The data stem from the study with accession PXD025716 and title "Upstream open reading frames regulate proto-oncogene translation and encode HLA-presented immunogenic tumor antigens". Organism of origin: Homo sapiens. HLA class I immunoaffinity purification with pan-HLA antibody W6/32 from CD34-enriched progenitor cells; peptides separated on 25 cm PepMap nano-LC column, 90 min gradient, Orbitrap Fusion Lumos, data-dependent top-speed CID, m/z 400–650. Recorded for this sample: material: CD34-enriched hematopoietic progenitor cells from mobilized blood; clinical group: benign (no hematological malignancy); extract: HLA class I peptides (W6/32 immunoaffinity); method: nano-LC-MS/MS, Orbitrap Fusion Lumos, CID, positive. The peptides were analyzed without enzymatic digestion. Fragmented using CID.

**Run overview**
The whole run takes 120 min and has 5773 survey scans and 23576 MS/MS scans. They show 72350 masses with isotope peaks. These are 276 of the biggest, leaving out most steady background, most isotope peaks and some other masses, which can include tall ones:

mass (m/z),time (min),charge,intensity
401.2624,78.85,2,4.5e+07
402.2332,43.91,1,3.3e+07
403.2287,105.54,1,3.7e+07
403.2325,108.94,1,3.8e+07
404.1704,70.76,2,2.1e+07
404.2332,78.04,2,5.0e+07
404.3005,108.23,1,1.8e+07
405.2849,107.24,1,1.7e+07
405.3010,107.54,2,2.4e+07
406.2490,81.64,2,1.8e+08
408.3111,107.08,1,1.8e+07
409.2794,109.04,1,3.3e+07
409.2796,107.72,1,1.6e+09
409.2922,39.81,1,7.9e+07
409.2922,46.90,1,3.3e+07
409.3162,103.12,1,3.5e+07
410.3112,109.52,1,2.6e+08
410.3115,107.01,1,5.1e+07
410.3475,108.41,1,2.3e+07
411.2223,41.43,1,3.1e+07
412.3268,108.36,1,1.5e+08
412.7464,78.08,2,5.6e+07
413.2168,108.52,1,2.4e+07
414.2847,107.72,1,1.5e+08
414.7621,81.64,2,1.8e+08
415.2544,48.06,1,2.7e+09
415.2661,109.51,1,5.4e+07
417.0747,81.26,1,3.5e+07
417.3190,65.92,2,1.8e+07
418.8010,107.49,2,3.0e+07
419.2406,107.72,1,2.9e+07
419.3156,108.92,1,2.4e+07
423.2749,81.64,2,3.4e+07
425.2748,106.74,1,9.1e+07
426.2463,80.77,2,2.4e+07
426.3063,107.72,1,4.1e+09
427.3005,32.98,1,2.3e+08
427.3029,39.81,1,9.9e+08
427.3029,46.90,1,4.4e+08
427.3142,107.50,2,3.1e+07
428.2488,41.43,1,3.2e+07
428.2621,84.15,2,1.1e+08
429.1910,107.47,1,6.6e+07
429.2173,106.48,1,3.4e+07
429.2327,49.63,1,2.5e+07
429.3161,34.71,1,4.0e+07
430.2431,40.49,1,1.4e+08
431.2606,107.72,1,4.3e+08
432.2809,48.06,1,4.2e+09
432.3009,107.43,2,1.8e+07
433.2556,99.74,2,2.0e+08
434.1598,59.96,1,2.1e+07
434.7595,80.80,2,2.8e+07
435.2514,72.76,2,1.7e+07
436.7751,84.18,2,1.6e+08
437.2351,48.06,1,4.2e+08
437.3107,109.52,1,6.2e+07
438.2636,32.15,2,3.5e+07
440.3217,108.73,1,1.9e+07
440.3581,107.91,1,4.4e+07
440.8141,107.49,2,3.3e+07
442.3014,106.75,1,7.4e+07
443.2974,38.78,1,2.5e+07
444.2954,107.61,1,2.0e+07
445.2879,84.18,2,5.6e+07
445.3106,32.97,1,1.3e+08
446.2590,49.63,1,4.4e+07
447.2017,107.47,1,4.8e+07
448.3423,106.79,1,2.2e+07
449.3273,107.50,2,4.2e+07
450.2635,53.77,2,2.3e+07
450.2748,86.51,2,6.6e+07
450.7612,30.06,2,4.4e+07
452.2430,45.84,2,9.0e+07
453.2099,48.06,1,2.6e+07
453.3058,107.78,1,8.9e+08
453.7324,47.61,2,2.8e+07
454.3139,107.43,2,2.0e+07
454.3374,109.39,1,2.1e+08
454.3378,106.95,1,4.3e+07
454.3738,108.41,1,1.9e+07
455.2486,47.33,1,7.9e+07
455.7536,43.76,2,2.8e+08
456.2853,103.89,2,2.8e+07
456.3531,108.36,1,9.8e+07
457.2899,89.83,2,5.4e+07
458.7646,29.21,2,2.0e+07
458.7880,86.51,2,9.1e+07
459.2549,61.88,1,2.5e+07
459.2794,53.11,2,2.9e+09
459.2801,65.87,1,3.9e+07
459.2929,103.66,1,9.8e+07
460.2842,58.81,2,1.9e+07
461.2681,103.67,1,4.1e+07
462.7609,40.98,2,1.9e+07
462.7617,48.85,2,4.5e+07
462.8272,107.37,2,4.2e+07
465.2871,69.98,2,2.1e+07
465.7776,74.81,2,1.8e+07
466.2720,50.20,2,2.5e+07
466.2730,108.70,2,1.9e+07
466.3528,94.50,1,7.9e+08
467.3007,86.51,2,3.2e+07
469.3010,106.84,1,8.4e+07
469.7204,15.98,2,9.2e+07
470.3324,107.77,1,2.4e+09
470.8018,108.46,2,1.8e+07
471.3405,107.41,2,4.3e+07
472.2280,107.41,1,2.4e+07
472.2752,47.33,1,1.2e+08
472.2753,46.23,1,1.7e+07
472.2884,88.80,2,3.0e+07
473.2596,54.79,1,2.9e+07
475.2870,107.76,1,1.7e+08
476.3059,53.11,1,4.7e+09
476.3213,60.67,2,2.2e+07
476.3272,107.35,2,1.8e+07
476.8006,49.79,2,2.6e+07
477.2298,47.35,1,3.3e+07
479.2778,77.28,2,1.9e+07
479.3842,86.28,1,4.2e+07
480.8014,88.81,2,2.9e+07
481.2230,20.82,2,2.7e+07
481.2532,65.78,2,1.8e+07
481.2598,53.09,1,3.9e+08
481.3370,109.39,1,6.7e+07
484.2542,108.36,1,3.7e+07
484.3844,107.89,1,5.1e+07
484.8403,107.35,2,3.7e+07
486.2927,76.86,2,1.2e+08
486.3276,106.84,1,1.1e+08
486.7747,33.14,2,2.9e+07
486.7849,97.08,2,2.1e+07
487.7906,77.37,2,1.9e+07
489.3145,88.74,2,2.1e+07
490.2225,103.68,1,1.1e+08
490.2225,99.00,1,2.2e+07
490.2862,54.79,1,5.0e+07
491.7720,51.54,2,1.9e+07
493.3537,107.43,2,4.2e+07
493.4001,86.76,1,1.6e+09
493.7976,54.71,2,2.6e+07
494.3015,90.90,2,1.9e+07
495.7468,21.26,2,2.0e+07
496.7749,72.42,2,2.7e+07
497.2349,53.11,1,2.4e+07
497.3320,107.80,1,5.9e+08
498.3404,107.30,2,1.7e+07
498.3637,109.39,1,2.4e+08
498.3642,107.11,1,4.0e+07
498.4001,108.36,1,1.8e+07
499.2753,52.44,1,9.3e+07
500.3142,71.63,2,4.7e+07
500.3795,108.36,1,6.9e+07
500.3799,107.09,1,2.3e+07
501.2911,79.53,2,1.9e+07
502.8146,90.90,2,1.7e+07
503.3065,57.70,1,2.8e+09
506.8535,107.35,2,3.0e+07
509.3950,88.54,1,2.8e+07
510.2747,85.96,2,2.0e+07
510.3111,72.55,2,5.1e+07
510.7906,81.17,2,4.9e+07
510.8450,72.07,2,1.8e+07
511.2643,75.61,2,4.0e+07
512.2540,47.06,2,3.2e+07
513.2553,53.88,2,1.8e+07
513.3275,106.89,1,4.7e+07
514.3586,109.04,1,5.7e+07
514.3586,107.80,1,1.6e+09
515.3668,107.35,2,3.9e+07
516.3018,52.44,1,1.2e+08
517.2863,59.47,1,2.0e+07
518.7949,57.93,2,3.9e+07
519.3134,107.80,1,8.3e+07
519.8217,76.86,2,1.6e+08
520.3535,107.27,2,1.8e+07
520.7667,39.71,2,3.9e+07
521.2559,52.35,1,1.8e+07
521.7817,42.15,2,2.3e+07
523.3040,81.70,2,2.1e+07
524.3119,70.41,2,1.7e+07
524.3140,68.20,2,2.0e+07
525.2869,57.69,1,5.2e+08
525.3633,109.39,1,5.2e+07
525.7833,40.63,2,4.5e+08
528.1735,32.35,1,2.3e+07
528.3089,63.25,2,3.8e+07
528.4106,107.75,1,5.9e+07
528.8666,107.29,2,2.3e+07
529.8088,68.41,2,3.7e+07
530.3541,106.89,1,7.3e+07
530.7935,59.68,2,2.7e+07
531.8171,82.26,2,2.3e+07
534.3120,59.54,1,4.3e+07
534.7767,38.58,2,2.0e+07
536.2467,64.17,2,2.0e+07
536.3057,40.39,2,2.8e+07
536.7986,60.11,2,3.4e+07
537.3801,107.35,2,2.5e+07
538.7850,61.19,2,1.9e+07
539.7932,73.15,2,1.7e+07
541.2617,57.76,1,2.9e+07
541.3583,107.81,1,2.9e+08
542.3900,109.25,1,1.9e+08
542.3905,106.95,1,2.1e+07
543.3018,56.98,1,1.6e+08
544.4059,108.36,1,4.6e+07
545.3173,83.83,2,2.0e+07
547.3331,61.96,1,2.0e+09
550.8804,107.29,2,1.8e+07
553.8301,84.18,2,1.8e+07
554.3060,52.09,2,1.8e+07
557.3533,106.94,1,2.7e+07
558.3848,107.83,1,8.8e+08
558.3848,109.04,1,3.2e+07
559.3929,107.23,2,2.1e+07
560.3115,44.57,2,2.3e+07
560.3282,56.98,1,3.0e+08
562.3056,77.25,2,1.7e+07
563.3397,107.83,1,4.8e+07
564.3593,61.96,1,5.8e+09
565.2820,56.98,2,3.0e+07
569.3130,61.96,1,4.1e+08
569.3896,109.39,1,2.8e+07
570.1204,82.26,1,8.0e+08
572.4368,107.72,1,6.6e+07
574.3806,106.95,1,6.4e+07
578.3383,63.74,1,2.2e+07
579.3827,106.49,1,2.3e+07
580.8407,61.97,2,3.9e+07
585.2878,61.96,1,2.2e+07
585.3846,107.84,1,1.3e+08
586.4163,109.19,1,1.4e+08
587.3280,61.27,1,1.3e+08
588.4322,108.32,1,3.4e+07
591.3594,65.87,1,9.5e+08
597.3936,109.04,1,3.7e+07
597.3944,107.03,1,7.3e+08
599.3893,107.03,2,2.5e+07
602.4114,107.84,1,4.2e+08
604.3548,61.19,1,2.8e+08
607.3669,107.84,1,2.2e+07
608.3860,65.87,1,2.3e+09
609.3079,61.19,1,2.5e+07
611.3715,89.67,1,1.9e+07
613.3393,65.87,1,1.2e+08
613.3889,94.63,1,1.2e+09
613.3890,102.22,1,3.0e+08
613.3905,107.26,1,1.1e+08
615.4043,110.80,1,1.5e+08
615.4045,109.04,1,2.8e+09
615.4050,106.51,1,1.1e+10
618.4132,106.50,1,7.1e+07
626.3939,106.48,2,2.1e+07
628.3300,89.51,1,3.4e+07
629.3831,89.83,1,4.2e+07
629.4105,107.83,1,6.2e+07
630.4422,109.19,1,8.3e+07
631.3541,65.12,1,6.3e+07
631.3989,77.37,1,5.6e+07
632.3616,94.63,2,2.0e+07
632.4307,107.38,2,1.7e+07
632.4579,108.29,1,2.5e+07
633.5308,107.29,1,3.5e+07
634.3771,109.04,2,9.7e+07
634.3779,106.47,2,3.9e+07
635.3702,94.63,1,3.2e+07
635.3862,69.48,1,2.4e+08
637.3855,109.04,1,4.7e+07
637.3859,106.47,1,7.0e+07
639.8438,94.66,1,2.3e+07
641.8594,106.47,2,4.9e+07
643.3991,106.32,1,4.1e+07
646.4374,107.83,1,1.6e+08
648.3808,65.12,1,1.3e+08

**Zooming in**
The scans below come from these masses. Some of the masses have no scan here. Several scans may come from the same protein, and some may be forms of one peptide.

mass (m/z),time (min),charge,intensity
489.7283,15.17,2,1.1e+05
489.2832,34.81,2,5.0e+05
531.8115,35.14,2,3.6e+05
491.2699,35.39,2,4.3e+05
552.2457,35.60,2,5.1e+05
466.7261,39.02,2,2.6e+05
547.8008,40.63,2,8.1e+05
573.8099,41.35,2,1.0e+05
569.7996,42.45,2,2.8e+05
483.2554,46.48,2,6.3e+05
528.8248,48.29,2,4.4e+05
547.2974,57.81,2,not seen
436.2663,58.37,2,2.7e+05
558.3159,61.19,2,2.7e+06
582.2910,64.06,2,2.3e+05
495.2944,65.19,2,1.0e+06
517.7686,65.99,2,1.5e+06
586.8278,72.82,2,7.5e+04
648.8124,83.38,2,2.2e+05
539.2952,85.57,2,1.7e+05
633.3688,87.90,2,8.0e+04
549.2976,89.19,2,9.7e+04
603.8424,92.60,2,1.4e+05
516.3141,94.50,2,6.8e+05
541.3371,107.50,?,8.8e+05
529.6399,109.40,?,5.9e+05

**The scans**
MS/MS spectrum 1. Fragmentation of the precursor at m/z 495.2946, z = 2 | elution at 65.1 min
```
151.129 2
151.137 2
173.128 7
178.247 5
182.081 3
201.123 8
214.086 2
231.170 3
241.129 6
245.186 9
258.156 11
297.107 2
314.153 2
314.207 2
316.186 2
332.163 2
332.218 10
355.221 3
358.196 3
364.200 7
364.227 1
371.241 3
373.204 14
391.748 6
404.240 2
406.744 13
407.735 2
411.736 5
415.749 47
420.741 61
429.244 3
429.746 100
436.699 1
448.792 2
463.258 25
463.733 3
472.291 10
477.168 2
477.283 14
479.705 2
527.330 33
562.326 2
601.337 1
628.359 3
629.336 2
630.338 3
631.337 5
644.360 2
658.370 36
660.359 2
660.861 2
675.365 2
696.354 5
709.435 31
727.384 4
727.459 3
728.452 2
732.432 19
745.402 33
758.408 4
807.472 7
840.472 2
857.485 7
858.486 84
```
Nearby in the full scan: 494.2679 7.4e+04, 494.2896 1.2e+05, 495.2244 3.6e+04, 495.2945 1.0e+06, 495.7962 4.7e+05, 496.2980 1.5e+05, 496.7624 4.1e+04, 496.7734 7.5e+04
Sequences that fit:
1) TRIGVMSLI	almost certain, 99%
Protein: Chromodomain-helicase-DNA-binding protein 4 (CHD4, Q14839)
Peak assignments: 173.128 is internal-SL-CO; 201.123 is internal-SL; 241.129 is b2-NH3+; 245.186 is y2+; 258.156 is b2+; 314.153 is internal-MSL-H2O; 314.207 is y3-H2O+; 332.163 is internal-MSL; 332.218 is y3+; 364.200 is b7-H2O++; 371.241 is b3+; 373.204 is b7++; 420.741 is b8-H2O++; 429.746 is b8++; 463.258 is y4+; 527.330 is b5+; 562.326 is y5+; 601.337 is y6-H2O+; 658.370 is b6+; 732.432 is y7+; 745.402 is b7+; 840.472 is b8-H2O+; 858.486 is b8+

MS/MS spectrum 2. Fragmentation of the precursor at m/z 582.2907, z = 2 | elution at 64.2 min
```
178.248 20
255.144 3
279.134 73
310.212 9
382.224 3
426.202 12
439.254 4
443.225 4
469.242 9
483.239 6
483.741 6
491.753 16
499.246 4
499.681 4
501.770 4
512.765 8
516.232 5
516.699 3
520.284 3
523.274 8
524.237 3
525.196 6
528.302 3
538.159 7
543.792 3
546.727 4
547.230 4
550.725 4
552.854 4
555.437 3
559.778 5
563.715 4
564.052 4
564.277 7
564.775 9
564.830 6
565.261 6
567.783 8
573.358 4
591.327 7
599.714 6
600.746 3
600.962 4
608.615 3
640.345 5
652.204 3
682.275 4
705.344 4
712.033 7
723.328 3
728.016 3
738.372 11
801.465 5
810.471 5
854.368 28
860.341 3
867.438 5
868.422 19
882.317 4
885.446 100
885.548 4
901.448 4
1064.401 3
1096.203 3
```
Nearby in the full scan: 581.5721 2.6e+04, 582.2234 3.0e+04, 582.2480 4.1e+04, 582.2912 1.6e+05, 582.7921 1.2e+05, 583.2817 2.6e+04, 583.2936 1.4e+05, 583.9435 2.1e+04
Sequences that fit:
1) LPVEQGNFPY	highly likely, 90%
Protein: Protein CutA (CUTA, O60888)
Peak assignments: 279.134 is y2+; 310.212 is b3+; 426.202 is y3+; 439.254 is b4+; 738.372 is b7+; 854.368 is y7+; 867.438 is b8-H2O+; 868.422 is b8-NH3+; 885.446 is b8+

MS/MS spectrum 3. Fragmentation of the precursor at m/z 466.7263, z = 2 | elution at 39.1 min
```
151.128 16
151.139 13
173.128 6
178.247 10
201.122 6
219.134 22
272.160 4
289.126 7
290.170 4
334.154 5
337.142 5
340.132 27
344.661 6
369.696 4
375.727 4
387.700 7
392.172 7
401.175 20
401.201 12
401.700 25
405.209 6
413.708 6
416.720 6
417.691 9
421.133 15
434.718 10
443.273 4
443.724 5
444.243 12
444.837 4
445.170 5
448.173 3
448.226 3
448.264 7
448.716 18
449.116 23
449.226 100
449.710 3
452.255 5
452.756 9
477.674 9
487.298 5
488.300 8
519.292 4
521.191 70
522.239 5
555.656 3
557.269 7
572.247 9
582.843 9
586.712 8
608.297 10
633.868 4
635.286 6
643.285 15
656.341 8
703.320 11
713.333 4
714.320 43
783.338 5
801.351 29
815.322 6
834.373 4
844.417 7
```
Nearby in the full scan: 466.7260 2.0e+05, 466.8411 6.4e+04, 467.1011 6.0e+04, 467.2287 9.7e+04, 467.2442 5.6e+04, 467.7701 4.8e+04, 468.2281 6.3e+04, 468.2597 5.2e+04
Sequences that fit:
1) SHEAFAASL	almost certain, 98%
Protein: Dual serine/threonine and tyrosine protein kinase (DSTYK, Q6XUX3)
Peak assignments: 201.122 is y2-H2O+; 219.134 is y2+; 272.160 is y3-H2O+; 290.170 is y3+; 392.172 is b8-H2O++; 401.175 is b8++; 572.247 is b5+; 643.285 is b6+; 714.320 is b7+; 783.338 is b8-H2O+; 801.351 is b8+

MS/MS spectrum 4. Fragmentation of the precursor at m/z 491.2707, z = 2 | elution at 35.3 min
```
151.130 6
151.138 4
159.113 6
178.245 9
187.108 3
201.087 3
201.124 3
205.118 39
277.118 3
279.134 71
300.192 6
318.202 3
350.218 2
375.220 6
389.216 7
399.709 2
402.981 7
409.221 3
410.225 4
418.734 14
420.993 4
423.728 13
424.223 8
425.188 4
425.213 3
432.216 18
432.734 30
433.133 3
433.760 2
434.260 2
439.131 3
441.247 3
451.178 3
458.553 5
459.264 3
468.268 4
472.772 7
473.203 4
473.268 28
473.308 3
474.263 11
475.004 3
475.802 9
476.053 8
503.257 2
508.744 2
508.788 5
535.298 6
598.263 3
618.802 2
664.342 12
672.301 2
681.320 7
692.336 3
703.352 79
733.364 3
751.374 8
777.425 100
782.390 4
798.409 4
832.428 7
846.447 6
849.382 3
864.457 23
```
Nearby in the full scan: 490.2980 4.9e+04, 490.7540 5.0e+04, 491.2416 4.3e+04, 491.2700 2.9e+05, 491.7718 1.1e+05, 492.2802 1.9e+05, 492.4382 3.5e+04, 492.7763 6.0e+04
Sequences that fit:
1) VLHGQEISV	almost certain, 99%
Protein: Zinc finger C3H1 domain-containing protein (ZFC3H1, O60293)
Peak assignments: 187.108 is y2-H2O+; 201.124 is internal-IS; 205.118 is y2+; 300.192 is y3-H2O+; 318.202 is y3+; 350.218 is b3+; 389.216 is b7++; 423.728 is b8-H2O++; 424.223 is b8-NH3++; 432.734 is b8++; 535.298 is b5+; 664.342 is b6+; 751.374 is y7-H2O+; 777.425 is b7+; 846.447 is b8-H2O+; 864.457 is b8+

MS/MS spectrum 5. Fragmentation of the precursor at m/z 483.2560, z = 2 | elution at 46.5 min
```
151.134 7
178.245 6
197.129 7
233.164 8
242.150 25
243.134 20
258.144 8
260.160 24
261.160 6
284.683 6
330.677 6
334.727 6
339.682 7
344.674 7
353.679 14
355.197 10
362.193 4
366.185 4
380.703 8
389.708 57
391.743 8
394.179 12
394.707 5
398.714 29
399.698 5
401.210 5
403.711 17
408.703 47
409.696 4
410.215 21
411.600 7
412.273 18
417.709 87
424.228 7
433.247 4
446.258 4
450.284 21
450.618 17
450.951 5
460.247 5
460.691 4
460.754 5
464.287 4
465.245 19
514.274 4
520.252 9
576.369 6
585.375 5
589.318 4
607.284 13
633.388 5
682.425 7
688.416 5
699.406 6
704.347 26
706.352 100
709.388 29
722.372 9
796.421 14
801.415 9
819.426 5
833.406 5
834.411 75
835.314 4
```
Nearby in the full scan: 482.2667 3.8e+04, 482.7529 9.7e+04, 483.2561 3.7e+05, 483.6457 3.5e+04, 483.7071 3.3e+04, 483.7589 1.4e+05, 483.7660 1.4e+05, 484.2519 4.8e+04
Sequences that fit:
1) TRDFSVQI	highly likely, 90%
Protein: Vigilin (HDLBP, Q00341)
Peak assignments: 242.150 is y2-H2O+; 243.134 is y2-NH3+; 260.160 is y2+; 344.674 is b6-H2O++; 353.679 is b6++; 408.703 is b7-H2O++; 417.709 is b7++; 446.258 is y4+; 520.252 is b4+; 607.284 is b5+; 706.352 is b6+; 834.411 is b7+

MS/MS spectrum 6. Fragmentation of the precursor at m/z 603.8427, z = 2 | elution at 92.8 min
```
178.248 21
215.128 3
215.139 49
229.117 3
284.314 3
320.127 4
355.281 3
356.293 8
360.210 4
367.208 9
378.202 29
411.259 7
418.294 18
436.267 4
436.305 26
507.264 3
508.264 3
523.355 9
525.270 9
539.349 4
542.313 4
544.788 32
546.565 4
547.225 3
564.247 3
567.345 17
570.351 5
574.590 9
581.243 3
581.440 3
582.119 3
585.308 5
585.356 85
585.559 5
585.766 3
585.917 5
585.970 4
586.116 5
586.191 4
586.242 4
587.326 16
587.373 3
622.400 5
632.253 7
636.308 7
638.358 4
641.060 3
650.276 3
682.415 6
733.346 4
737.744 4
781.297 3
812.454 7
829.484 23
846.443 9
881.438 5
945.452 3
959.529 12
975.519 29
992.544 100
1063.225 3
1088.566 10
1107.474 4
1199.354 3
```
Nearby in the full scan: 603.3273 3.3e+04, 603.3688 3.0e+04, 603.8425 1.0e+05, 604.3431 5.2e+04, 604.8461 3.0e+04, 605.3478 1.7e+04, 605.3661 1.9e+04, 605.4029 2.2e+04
Sequences that fit:
1) IIVENLFYPV	almost certain, 99%
Protein: Polypyrimidine tract-binding protein 1 (PTBP1, P26599)
Peak assignments: 215.139 is y2+; 378.202 is y3+; 525.270 is y4+; 638.358 is y5+; 682.415 is b6+; 812.454 is b7-NH3+; 829.484 is b7+; 881.438 is y7+; 975.519 is b8-NH3+; 992.544 is b8+

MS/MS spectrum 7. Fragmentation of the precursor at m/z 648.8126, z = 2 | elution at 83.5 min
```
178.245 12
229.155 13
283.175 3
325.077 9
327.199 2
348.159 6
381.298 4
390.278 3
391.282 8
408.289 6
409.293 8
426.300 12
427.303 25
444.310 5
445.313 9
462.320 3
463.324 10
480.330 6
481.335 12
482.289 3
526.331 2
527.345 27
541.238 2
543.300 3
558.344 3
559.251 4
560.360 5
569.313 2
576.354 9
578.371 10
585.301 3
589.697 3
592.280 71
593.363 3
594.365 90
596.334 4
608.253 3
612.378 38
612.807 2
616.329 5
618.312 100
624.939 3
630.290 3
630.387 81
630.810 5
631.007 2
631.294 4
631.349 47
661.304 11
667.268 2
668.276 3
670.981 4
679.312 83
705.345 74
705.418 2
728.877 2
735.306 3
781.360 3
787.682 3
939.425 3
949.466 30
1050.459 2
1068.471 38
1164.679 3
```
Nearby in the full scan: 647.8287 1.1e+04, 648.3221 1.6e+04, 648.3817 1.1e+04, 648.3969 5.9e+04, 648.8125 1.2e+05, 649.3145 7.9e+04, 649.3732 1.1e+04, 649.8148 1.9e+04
Sequences that fit:
1) SLM[Oxidation]PFSPYEPL	almost certain, 99%
Protein: Clusterin (CLU, P10909)
Peak assignments: 229.155 is y2+; 348.159 is b3+; 592.280 is b5+; 618.312 is y5+; 661.304 is b6-H2O+; 679.312 is b6+; 705.345 is y6+; 939.425 is b8+; 949.466 is y8+; 1050.459 is b9-H2O+; 1068.471 is b9+

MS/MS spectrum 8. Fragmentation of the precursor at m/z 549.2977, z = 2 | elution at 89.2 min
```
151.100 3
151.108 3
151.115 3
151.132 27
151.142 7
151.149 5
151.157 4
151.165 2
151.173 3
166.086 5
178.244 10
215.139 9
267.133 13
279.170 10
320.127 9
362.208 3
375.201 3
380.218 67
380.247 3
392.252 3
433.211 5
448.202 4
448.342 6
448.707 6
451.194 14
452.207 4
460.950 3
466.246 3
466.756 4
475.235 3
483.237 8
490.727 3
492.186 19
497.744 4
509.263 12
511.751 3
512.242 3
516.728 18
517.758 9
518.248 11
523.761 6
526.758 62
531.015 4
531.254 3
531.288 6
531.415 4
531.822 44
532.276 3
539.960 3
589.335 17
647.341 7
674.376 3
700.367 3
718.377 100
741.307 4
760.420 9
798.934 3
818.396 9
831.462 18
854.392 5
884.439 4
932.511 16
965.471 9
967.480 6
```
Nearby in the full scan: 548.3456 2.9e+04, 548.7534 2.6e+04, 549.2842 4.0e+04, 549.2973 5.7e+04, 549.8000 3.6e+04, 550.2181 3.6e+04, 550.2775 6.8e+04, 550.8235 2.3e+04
Sequences that fit:
1) FLSQLEITF	about even, 45%
2) FLTNLELTF	about even, 40%
Another sequence also explains some of the peaks.
Peak assignments, assuming the first: 166.086 is y1+; 267.133 is y2+; 362.208 is y3-H2O+; 380.218 is y3+; 509.263 is y4+; 589.335 is b5+; 700.367 is b6-H2O+; 718.377 is b6+; 831.462 is b7+; 932.511 is b8+

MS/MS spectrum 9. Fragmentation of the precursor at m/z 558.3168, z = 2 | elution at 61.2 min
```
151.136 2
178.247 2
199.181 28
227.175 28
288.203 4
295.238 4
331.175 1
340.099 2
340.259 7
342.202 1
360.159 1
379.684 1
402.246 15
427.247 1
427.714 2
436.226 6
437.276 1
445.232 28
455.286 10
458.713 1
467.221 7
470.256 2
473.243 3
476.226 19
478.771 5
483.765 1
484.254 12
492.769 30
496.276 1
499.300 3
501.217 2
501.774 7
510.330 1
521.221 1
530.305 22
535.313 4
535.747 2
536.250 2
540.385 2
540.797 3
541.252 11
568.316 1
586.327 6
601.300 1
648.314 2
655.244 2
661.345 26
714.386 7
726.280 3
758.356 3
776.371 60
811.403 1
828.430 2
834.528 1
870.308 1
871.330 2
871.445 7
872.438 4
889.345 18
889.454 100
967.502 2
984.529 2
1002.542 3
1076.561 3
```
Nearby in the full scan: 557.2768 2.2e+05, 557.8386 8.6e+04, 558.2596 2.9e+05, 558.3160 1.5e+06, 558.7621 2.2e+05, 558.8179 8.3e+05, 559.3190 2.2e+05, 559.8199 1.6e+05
Sequences that fit:
1) LLLDMQNRL	almost certain, 99%
Protein: DNA damage-binding protein 1 (DDB1, Q16531)
Peak assignments: 199.181 is a2+; 227.175 is b2+; 288.203 is y2+; 331.175 is y5++; 340.259 is b3+; 342.202 is internal-LLD; 360.159 is internal-LDM; 379.684 is y6-H2O++; 402.246 is y3+; 436.226 is y7-H2O++; 437.276 is b4-H2O+; 445.232 is y7++; 455.286 is b4+; 473.243 is internal-LLDM; 483.765 is b8-H2O++; 484.254 is b8-NH3++; 492.769 is b8++; 501.774 is y8++; 530.305 is y4+; 568.316 is b5-H2O+; 586.327 is b5+; 661.345 is y5+; 714.386 is b6+; 758.356 is y6-H2O+; 776.371 is y6+; 811.403 is b7-NH3+; 828.430 is b7+; 871.445 is y7-H2O+; 872.438 is y7-NH3+; 889.454 is y7+; 967.502 is b8-NH3+; 984.529 is b8+; 1002.542 is y8+

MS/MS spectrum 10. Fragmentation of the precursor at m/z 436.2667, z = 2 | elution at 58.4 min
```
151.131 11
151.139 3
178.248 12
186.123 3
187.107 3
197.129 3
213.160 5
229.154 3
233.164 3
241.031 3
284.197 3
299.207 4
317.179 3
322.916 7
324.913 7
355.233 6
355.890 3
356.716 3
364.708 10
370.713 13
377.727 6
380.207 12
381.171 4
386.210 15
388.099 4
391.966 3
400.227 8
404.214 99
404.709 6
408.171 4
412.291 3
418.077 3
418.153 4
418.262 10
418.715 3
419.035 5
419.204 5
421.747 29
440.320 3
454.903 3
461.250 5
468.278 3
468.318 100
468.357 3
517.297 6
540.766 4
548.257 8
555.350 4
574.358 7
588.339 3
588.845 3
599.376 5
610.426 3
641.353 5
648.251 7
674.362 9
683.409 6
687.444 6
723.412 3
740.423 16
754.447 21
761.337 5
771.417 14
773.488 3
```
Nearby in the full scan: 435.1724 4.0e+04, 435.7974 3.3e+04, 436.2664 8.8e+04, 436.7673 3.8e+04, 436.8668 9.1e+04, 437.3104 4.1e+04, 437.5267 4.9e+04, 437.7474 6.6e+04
Sequences that fit:
1) VLAALSQAV	almost certain, 99%
Protein: DNA ligase 1 (LIG1, P18858)
Peak assignments: 213.160 is b2+; 284.197 is b3+; 317.179 is y3+; 355.233 is b4+; 404.214 is y4+; 440.320 is a5+; 468.318 is b5+; 517.297 is y5+; 555.350 is b6+; 588.339 is y6+; 683.409 is b7+; 754.447 is b8+

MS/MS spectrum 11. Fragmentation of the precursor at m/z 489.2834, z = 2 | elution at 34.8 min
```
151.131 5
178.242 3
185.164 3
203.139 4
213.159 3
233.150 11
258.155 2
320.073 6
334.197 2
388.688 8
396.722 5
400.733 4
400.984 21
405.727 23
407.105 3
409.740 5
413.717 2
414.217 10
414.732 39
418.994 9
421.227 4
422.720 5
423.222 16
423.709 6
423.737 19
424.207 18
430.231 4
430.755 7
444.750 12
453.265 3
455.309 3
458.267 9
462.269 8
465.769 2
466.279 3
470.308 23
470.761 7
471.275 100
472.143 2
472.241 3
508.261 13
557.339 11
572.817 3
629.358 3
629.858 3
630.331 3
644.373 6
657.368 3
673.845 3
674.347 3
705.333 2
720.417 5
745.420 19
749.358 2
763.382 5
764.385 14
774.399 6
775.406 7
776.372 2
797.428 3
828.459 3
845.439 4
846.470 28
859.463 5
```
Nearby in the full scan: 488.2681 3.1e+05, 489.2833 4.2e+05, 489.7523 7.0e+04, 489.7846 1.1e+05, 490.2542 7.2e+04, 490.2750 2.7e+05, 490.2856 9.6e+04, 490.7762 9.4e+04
Sequences that fit:
1) TRVLSSTTL	almost certain, 99%
Protein: Paralemmin-1 (PALM, O75781)
Peak assignments: 233.150 is y2+; 258.155 is b2+; 334.197 is y3+; 414.732 is b8-H2O++; 421.227 is y4+; 423.737 is b8++; 470.308 is b4+; 508.261 is y5+; 557.339 is b5+; 644.373 is b6+; 720.417 is y7+; 745.420 is b7+; 828.459 is b8-H2O+; 846.470 is b8+

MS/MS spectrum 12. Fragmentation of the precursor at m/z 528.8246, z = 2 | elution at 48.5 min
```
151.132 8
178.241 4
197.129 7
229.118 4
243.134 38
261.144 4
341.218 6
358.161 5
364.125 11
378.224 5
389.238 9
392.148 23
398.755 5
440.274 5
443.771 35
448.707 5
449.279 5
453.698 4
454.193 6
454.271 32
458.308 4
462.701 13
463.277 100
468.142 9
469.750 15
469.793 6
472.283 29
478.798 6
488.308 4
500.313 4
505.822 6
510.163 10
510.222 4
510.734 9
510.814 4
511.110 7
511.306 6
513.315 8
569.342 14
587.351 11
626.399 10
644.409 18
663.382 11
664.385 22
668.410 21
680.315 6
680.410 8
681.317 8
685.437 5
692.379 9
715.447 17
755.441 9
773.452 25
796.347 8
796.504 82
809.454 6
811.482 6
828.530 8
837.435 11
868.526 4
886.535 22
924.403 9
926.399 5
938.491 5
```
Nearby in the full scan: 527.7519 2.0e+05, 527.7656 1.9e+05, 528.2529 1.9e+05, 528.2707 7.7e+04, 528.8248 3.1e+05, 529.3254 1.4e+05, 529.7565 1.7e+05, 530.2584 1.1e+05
Sequences that fit:
1) GLLERVKEL	almost certain, 99%
Protein: Vigilin (HDLBP, Q00341)
Peak assignments: 243.134 is y2-H2O+; 261.144 is y2+; 378.224 is y6-H2O++; 389.238 is y3+; 398.755 is b7++; 443.771 is y7++; 454.271 is b8-H2O++; 463.277 is b8++; 488.308 is y4+; 500.313 is y8++; 513.315 is internal-ERVK; 569.342 is b5+; 626.399 is y5-H2O+; 644.409 is y5+; 668.410 is b6+; 755.441 is y6-H2O+; 773.452 is y6+; 796.504 is b7+; 868.526 is y7-H2O+; 886.535 is y7+

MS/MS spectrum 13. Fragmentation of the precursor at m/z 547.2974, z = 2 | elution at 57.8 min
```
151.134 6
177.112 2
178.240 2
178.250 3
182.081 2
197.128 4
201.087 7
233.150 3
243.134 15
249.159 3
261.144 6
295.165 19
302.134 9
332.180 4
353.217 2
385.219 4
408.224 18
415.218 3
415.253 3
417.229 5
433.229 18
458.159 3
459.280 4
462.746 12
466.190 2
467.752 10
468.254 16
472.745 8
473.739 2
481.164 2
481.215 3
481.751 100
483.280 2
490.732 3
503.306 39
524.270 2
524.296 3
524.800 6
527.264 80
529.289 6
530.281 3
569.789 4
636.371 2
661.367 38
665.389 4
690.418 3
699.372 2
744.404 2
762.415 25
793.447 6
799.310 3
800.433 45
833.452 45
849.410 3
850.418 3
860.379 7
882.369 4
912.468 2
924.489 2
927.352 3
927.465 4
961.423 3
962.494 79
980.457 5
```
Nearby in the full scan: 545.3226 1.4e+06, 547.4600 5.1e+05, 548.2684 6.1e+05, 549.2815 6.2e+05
Sequences that fit:
1) RLDYITAEI	almost certain, 99%
Protein: Prefoldin subunit 6 (PFDN6, O15212)
Peak assignments: 201.087 is internal-AE; 243.134 is y2-H2O+; 261.144 is y2+; 302.134 is internal-TAE; 332.180 is y3+; 385.219 is b3+; 408.224 is b7-H2O++; 415.218 is y4-H2O+; 417.229 is b7++; 433.229 is y4+; 472.745 is b8-H2O++; 481.751 is b8++; 661.367 is b5+; 744.404 is b6-H2O+; 762.415 is b6+; 833.452 is b7+; 962.494 is b8+

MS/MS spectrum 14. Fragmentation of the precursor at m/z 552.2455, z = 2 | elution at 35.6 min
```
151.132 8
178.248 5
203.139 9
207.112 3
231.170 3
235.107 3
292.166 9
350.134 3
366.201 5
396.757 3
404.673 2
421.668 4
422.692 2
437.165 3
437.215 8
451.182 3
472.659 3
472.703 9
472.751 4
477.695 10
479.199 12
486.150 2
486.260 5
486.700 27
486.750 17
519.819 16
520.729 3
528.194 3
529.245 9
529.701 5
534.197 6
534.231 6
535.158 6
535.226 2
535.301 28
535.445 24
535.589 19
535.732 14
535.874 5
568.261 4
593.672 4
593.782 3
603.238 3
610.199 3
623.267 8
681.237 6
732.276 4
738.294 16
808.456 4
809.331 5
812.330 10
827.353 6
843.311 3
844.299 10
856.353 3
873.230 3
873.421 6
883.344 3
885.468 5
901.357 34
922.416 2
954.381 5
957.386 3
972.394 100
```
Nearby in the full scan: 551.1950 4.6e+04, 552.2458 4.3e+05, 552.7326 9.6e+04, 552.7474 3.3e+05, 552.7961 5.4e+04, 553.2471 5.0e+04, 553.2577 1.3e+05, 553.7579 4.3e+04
Sequences that fit:
1) YKDESDYAL	almost certain, 99%
Protein: Protein SPT2 homolog (SPTY2D1, Q68D10)
Peak assignments: 203.139 is y2+; 207.112 is internal-YA-CO; 235.107 is internal-YA; 292.166 is b2+; 350.134 is internal-DYA; 366.201 is y3+; 437.165 is internal-SDYA; 451.182 is b7++; 477.695 is b8-H2O++; 486.700 is b8++; 568.261 is y5+; 623.267 is b5+; 738.294 is b6+; 812.330 is y7+; 883.344 is b7-H2O+; 901.357 is b7+; 922.416 is y8-H2O+; 954.381 is b8-H2O+; 972.394 is b8+

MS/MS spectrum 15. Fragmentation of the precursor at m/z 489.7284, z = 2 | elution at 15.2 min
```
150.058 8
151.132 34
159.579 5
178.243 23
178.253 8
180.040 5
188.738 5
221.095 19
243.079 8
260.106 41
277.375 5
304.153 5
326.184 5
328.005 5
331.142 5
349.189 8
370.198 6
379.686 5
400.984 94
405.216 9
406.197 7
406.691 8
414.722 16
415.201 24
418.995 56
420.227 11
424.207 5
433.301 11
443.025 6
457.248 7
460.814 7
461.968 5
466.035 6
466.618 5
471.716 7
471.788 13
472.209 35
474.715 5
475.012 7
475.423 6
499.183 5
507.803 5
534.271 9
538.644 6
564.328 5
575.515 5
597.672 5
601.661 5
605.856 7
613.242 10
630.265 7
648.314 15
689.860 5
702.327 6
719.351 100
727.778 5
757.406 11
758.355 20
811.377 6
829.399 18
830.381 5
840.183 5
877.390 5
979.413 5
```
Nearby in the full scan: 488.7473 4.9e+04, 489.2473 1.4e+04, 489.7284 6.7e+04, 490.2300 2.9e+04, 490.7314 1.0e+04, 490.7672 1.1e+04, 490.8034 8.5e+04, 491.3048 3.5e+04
Sequences that fit:
1) MQANNAKAM	almost certain, 99%
Protein: Large ribosomal subunit protein eL29 (RPL29, P47914)
Peak assignments: 150.058 is y1+; 221.095 is y2+; 243.079 is b2-NH3+; 260.106 is b2+; 331.142 is b3+; 349.189 is y3+; 379.686 is b7++; 406.197 is b8-H2O++; 406.691 is b8-NH3++; 415.201 is b8++; 420.227 is y4+; 424.207 is y8++; 534.271 is y5+; 613.242 is b6-NH3+; 630.265 is b6+; 648.314 is y6+; 702.327 is y7-NH3+; 719.351 is y7+; 758.355 is b7+; 811.377 is b8-H2O+; 829.399 is b8+; 830.381 is y8-NH3+

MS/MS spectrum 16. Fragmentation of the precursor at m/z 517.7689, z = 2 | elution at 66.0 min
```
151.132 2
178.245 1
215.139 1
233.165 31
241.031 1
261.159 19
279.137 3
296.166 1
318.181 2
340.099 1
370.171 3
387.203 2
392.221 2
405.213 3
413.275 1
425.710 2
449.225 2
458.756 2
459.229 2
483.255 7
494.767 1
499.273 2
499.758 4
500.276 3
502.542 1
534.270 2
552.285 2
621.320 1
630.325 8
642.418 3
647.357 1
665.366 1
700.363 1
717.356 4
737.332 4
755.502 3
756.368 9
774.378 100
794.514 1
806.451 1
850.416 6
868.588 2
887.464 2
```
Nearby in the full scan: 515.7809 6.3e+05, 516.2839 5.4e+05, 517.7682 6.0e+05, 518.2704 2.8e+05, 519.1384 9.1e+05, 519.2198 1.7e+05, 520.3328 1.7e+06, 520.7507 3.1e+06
Sequences that fit:
1) FLGSFIDHV	almost certain, 99%
Protein: Meckelin (TMEM67, Q5HYA8)
Peak assignments: 233.165 is a2+; 261.159 is b2+; 318.181 is b3+; 370.171 is y3+; 387.203 is b4-H2O+; 405.213 is b4+; 459.229 is b8++; 483.255 is y4+; 534.270 is b5-H2O+; 552.285 is b5+; 630.325 is y5+; 647.357 is b6-H2O+; 665.366 is b6+; 717.356 is y6+; 756.368 is y7-H2O+; 774.378 is y7+; 887.464 is y8+

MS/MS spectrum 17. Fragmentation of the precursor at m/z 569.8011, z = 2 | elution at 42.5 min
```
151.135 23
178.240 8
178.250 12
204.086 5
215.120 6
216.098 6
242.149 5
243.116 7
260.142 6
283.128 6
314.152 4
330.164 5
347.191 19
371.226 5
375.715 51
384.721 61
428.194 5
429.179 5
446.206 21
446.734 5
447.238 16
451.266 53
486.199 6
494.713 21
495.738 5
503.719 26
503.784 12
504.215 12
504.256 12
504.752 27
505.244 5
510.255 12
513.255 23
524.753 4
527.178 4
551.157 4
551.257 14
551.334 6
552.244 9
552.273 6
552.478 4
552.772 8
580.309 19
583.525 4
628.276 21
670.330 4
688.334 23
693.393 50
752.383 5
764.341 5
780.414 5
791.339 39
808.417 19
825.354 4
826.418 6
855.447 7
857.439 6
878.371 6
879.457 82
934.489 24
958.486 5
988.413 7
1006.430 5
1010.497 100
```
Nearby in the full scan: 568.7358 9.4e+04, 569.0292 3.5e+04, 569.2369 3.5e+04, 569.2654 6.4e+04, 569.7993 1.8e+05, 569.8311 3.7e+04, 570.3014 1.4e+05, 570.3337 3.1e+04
Sequences that fit:
1) KMADIEYRL	almost certain, 99%
Protein: Replication factor C subunit 5 (RFC5, P40937)
Peak assignments: 243.116 is b2-NH3+; 260.142 is b2+; 314.152 is b3-NH3+; 428.194 is b4-H2O+; 429.179 is b4-NH3+; 446.206 is b4+; 451.266 is y3+; 495.738 is b8-NH3++; 504.256 is b8++; 580.309 is y4+; 688.334 is b6+; 693.393 is y5+; 808.417 is y6+; 879.457 is y7+; 1010.497 is y8+
Probable second peptide in the scan: THM[Oxidation]ELYSQL/2 at m/z 569.27, with 347.191 is y3+; 510.255 is y4+; 628.276 is b5+; 752.383 is y6+; 791.339 is b6+; 878.371 is b7+; 1006.430 is b8+

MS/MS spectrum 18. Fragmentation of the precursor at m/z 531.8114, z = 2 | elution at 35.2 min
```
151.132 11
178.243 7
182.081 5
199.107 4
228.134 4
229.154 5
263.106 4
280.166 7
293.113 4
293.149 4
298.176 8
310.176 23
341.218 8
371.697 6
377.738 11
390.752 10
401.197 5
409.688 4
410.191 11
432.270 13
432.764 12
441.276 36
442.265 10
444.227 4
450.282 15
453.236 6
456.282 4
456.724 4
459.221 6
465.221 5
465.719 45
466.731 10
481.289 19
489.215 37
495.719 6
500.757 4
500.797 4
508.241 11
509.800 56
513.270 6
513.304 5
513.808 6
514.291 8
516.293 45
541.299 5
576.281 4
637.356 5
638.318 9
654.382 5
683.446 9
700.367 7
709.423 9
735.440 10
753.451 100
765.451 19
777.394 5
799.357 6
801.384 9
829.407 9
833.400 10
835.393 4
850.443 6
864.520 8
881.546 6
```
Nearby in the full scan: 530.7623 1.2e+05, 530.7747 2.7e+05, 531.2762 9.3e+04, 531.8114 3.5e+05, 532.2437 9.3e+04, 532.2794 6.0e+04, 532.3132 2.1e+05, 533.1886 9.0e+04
Sequences that fit:
1) TPVKDLVKY	almost certain, 99%
Protein: Mis18-binding protein 1 (MIS18BP1, Q6P0N0)
Peak assignments: 182.081 is y1+; 199.107 is b2+; 280.166 is b3-H2O+; 293.149 is y2-NH3+; 298.176 is b3+; 310.176 is y2+; 432.270 is b8-H2O++; 432.764 is y7++; 441.276 is b8++; 456.282 is internal-VKDL; 481.289 is y8++; 513.304 is a5+; 541.299 is b5+; 637.356 is y5+; 654.382 is b6+; 735.440 is b7-H2O+; 753.451 is b7+; 765.451 is y6+; 864.520 is y7+; 881.546 is b8+

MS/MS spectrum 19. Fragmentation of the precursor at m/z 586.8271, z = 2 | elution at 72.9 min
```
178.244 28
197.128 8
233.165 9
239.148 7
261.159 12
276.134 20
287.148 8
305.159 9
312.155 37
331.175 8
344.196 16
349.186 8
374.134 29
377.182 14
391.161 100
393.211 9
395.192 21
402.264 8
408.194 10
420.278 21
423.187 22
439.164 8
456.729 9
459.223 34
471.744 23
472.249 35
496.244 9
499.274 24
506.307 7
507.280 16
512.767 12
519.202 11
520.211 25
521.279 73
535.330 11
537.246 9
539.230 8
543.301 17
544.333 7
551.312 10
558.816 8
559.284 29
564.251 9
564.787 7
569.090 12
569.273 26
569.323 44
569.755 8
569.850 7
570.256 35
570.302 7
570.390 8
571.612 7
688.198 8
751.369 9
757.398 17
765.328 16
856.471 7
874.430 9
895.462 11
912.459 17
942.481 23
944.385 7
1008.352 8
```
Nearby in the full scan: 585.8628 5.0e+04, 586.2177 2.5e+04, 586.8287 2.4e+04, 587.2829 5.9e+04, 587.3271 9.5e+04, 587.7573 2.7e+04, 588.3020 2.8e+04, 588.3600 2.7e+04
Sequences that fit: unassigned

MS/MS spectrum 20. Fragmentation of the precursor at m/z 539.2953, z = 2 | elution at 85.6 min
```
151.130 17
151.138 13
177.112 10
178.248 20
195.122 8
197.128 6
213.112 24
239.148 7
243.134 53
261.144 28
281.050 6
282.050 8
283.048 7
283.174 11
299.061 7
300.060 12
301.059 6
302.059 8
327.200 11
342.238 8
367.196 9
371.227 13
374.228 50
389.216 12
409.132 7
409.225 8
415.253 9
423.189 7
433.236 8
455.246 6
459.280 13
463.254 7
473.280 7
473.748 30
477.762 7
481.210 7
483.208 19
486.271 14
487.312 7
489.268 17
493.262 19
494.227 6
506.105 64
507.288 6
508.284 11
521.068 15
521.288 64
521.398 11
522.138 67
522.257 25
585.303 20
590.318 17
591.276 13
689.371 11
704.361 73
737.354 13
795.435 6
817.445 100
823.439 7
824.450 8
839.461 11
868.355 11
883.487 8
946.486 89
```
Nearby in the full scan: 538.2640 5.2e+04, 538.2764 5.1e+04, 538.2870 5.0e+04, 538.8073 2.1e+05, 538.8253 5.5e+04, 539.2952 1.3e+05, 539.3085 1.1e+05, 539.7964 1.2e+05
Sequences that fit:
1) M[Oxidation]DKSLLLEL	about even, 40%
2) FLQDLSLEL	less likely, 30%
3) QGLYEILEL	less likely, 10%
Another sequence also explains some of the peaks.
Peak assignments, assuming the first: 243.134 is y2-H2O+; 261.144 is y2+; 374.228 is y3+; 409.225 is b7++; 473.748 is b8++; 487.312 is y4+; 591.276 is b5+; 704.361 is b6+; 817.445 is b7+; 946.486 is b8+

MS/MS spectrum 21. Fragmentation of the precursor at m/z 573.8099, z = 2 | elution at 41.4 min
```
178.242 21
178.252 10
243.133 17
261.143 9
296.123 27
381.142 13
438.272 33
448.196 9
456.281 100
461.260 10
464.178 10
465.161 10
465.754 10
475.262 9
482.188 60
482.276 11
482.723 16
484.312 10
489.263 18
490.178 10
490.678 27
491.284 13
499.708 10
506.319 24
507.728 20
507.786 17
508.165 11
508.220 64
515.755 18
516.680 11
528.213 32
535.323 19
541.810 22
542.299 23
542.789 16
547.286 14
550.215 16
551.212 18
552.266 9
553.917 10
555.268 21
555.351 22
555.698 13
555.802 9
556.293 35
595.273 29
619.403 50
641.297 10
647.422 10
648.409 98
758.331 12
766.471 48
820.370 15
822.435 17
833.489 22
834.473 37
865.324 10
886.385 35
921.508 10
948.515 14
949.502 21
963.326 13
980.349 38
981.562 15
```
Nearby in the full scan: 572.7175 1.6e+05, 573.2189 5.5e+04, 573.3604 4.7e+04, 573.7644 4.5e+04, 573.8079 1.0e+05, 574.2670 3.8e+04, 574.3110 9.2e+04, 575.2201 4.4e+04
Sequences that fit:
1) HRVLIFSQM[Oxidation]	more likely than not, 75%
2) HRVLLFSQM[Oxidation]	less likely, 25%
These differ only by I and L, which have the same mass.
Protein: Chromodomain-helicase-DNA-binding protein 4 (CHD4, Q14839) (or a close relative)
Peak assignments, assuming the first: 381.142 is y3+; 482.276 is b8-H2O++; 491.284 is b8++; 506.319 is b4+; 528.213 is y4+; 541.810 is prec-CH4SO++; 619.403 is b5+; 641.297 is y5+; 766.471 is b6+; 981.562 is b8+
Probable second peptide in the scan: QPVKVLGENY/2 at m/z 573.81, with 296.123 is y2+; 482.188 is y4+; 595.273 is y5+; 822.435 is y7+; 921.508 is y8+

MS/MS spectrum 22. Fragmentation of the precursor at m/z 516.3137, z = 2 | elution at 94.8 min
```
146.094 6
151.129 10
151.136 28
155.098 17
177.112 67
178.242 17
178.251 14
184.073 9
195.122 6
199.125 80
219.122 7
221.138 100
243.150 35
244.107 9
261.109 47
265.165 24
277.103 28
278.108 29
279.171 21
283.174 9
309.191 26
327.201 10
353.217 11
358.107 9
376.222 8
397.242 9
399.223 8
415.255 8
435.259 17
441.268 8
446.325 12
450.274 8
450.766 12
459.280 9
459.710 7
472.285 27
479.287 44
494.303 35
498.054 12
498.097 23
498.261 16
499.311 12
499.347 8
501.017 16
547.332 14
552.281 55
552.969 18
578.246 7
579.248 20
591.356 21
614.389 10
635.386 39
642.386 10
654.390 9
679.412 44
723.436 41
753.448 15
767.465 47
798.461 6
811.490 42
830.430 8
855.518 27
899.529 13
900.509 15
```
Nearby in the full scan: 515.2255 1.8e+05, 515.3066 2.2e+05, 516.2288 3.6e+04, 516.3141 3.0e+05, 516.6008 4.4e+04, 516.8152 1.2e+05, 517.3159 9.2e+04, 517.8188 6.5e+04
Sequences that fit: not identified

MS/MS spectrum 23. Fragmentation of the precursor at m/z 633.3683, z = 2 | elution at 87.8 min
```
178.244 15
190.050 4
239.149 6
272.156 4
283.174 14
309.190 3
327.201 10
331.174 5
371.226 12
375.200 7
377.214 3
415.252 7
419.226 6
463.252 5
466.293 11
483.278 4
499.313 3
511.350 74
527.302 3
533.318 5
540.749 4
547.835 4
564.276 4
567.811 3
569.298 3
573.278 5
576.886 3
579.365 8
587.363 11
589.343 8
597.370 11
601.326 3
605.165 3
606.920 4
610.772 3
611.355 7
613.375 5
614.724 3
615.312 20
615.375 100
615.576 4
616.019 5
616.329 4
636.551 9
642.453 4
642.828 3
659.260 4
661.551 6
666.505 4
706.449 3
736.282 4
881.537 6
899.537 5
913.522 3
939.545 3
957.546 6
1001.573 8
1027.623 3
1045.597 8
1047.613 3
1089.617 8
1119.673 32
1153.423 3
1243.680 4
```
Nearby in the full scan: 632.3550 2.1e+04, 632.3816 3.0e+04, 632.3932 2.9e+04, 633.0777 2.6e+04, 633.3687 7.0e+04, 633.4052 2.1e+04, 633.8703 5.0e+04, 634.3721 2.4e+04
Sequences that fit: unassigned

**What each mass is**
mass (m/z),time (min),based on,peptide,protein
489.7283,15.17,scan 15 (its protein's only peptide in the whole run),MQANNAKAM,RPL29 (rests on one peptide)
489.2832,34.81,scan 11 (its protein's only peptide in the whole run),TRVLSSTTL,PALM (rests on one peptide)
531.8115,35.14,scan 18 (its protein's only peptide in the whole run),TPVKDLVKY,MIS18BP1 (rests on one peptide)
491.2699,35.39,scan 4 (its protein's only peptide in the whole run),VLHGQEISV,ZFC3H1 (rests on one peptide)
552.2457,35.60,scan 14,YKDESDYAL,SPTY2D1
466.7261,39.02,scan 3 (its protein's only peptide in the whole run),SHEAFAASL,DSTYK (rests on one peptide)
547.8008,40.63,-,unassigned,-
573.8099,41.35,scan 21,HRVLIFSQM[Oxidation] (I or L uncertain),CHD4 (or a close relative)
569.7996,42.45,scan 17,KMADIEYRL,RFC5
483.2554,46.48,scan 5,TRDFSVQI,HDLBP
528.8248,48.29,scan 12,GLLERVKEL,HDLBP
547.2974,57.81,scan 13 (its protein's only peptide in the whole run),RLDYITAEI,PFDN6 (rests on one peptide)
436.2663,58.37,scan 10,VLAALSQAV,LIG1
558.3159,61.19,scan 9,LLLDMQNRL,DDB1
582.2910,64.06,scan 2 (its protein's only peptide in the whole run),LPVEQGNFPY,CUTA (rests on one peptide)
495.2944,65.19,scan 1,TRIGVMSLI,CHD4
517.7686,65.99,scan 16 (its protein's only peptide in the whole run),FLGSFIDHV,TMEM67 (rests on one peptide)
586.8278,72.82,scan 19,unassigned,-
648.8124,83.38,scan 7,SLM[Oxidation]PFSPYEPL,CLU
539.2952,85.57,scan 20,M[Oxidation]DKSLLLEL (only a guess),-
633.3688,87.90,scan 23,unassigned,-
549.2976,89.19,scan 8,FLSQLEITF (only a guess),-
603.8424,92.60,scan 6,IIVENLFYPV,PTBP1
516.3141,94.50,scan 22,unassigned,-
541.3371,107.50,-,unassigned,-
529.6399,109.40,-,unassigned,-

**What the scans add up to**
- Scans 1 and 21: 2 peptides of Chromodomain-helicase-DNA-binding protein 4 (CHD4, Q14839). These scans cover residues 1067-1075 and 1494-1502 of its 1912 residues. 1 of the peptides could also come from a close relative.
- Scans 5 and 12: 2 peptides of Vigilin (HDLBP, Q00341). These scans cover residues 900-907 and 1033-1041 of its 1268 residues.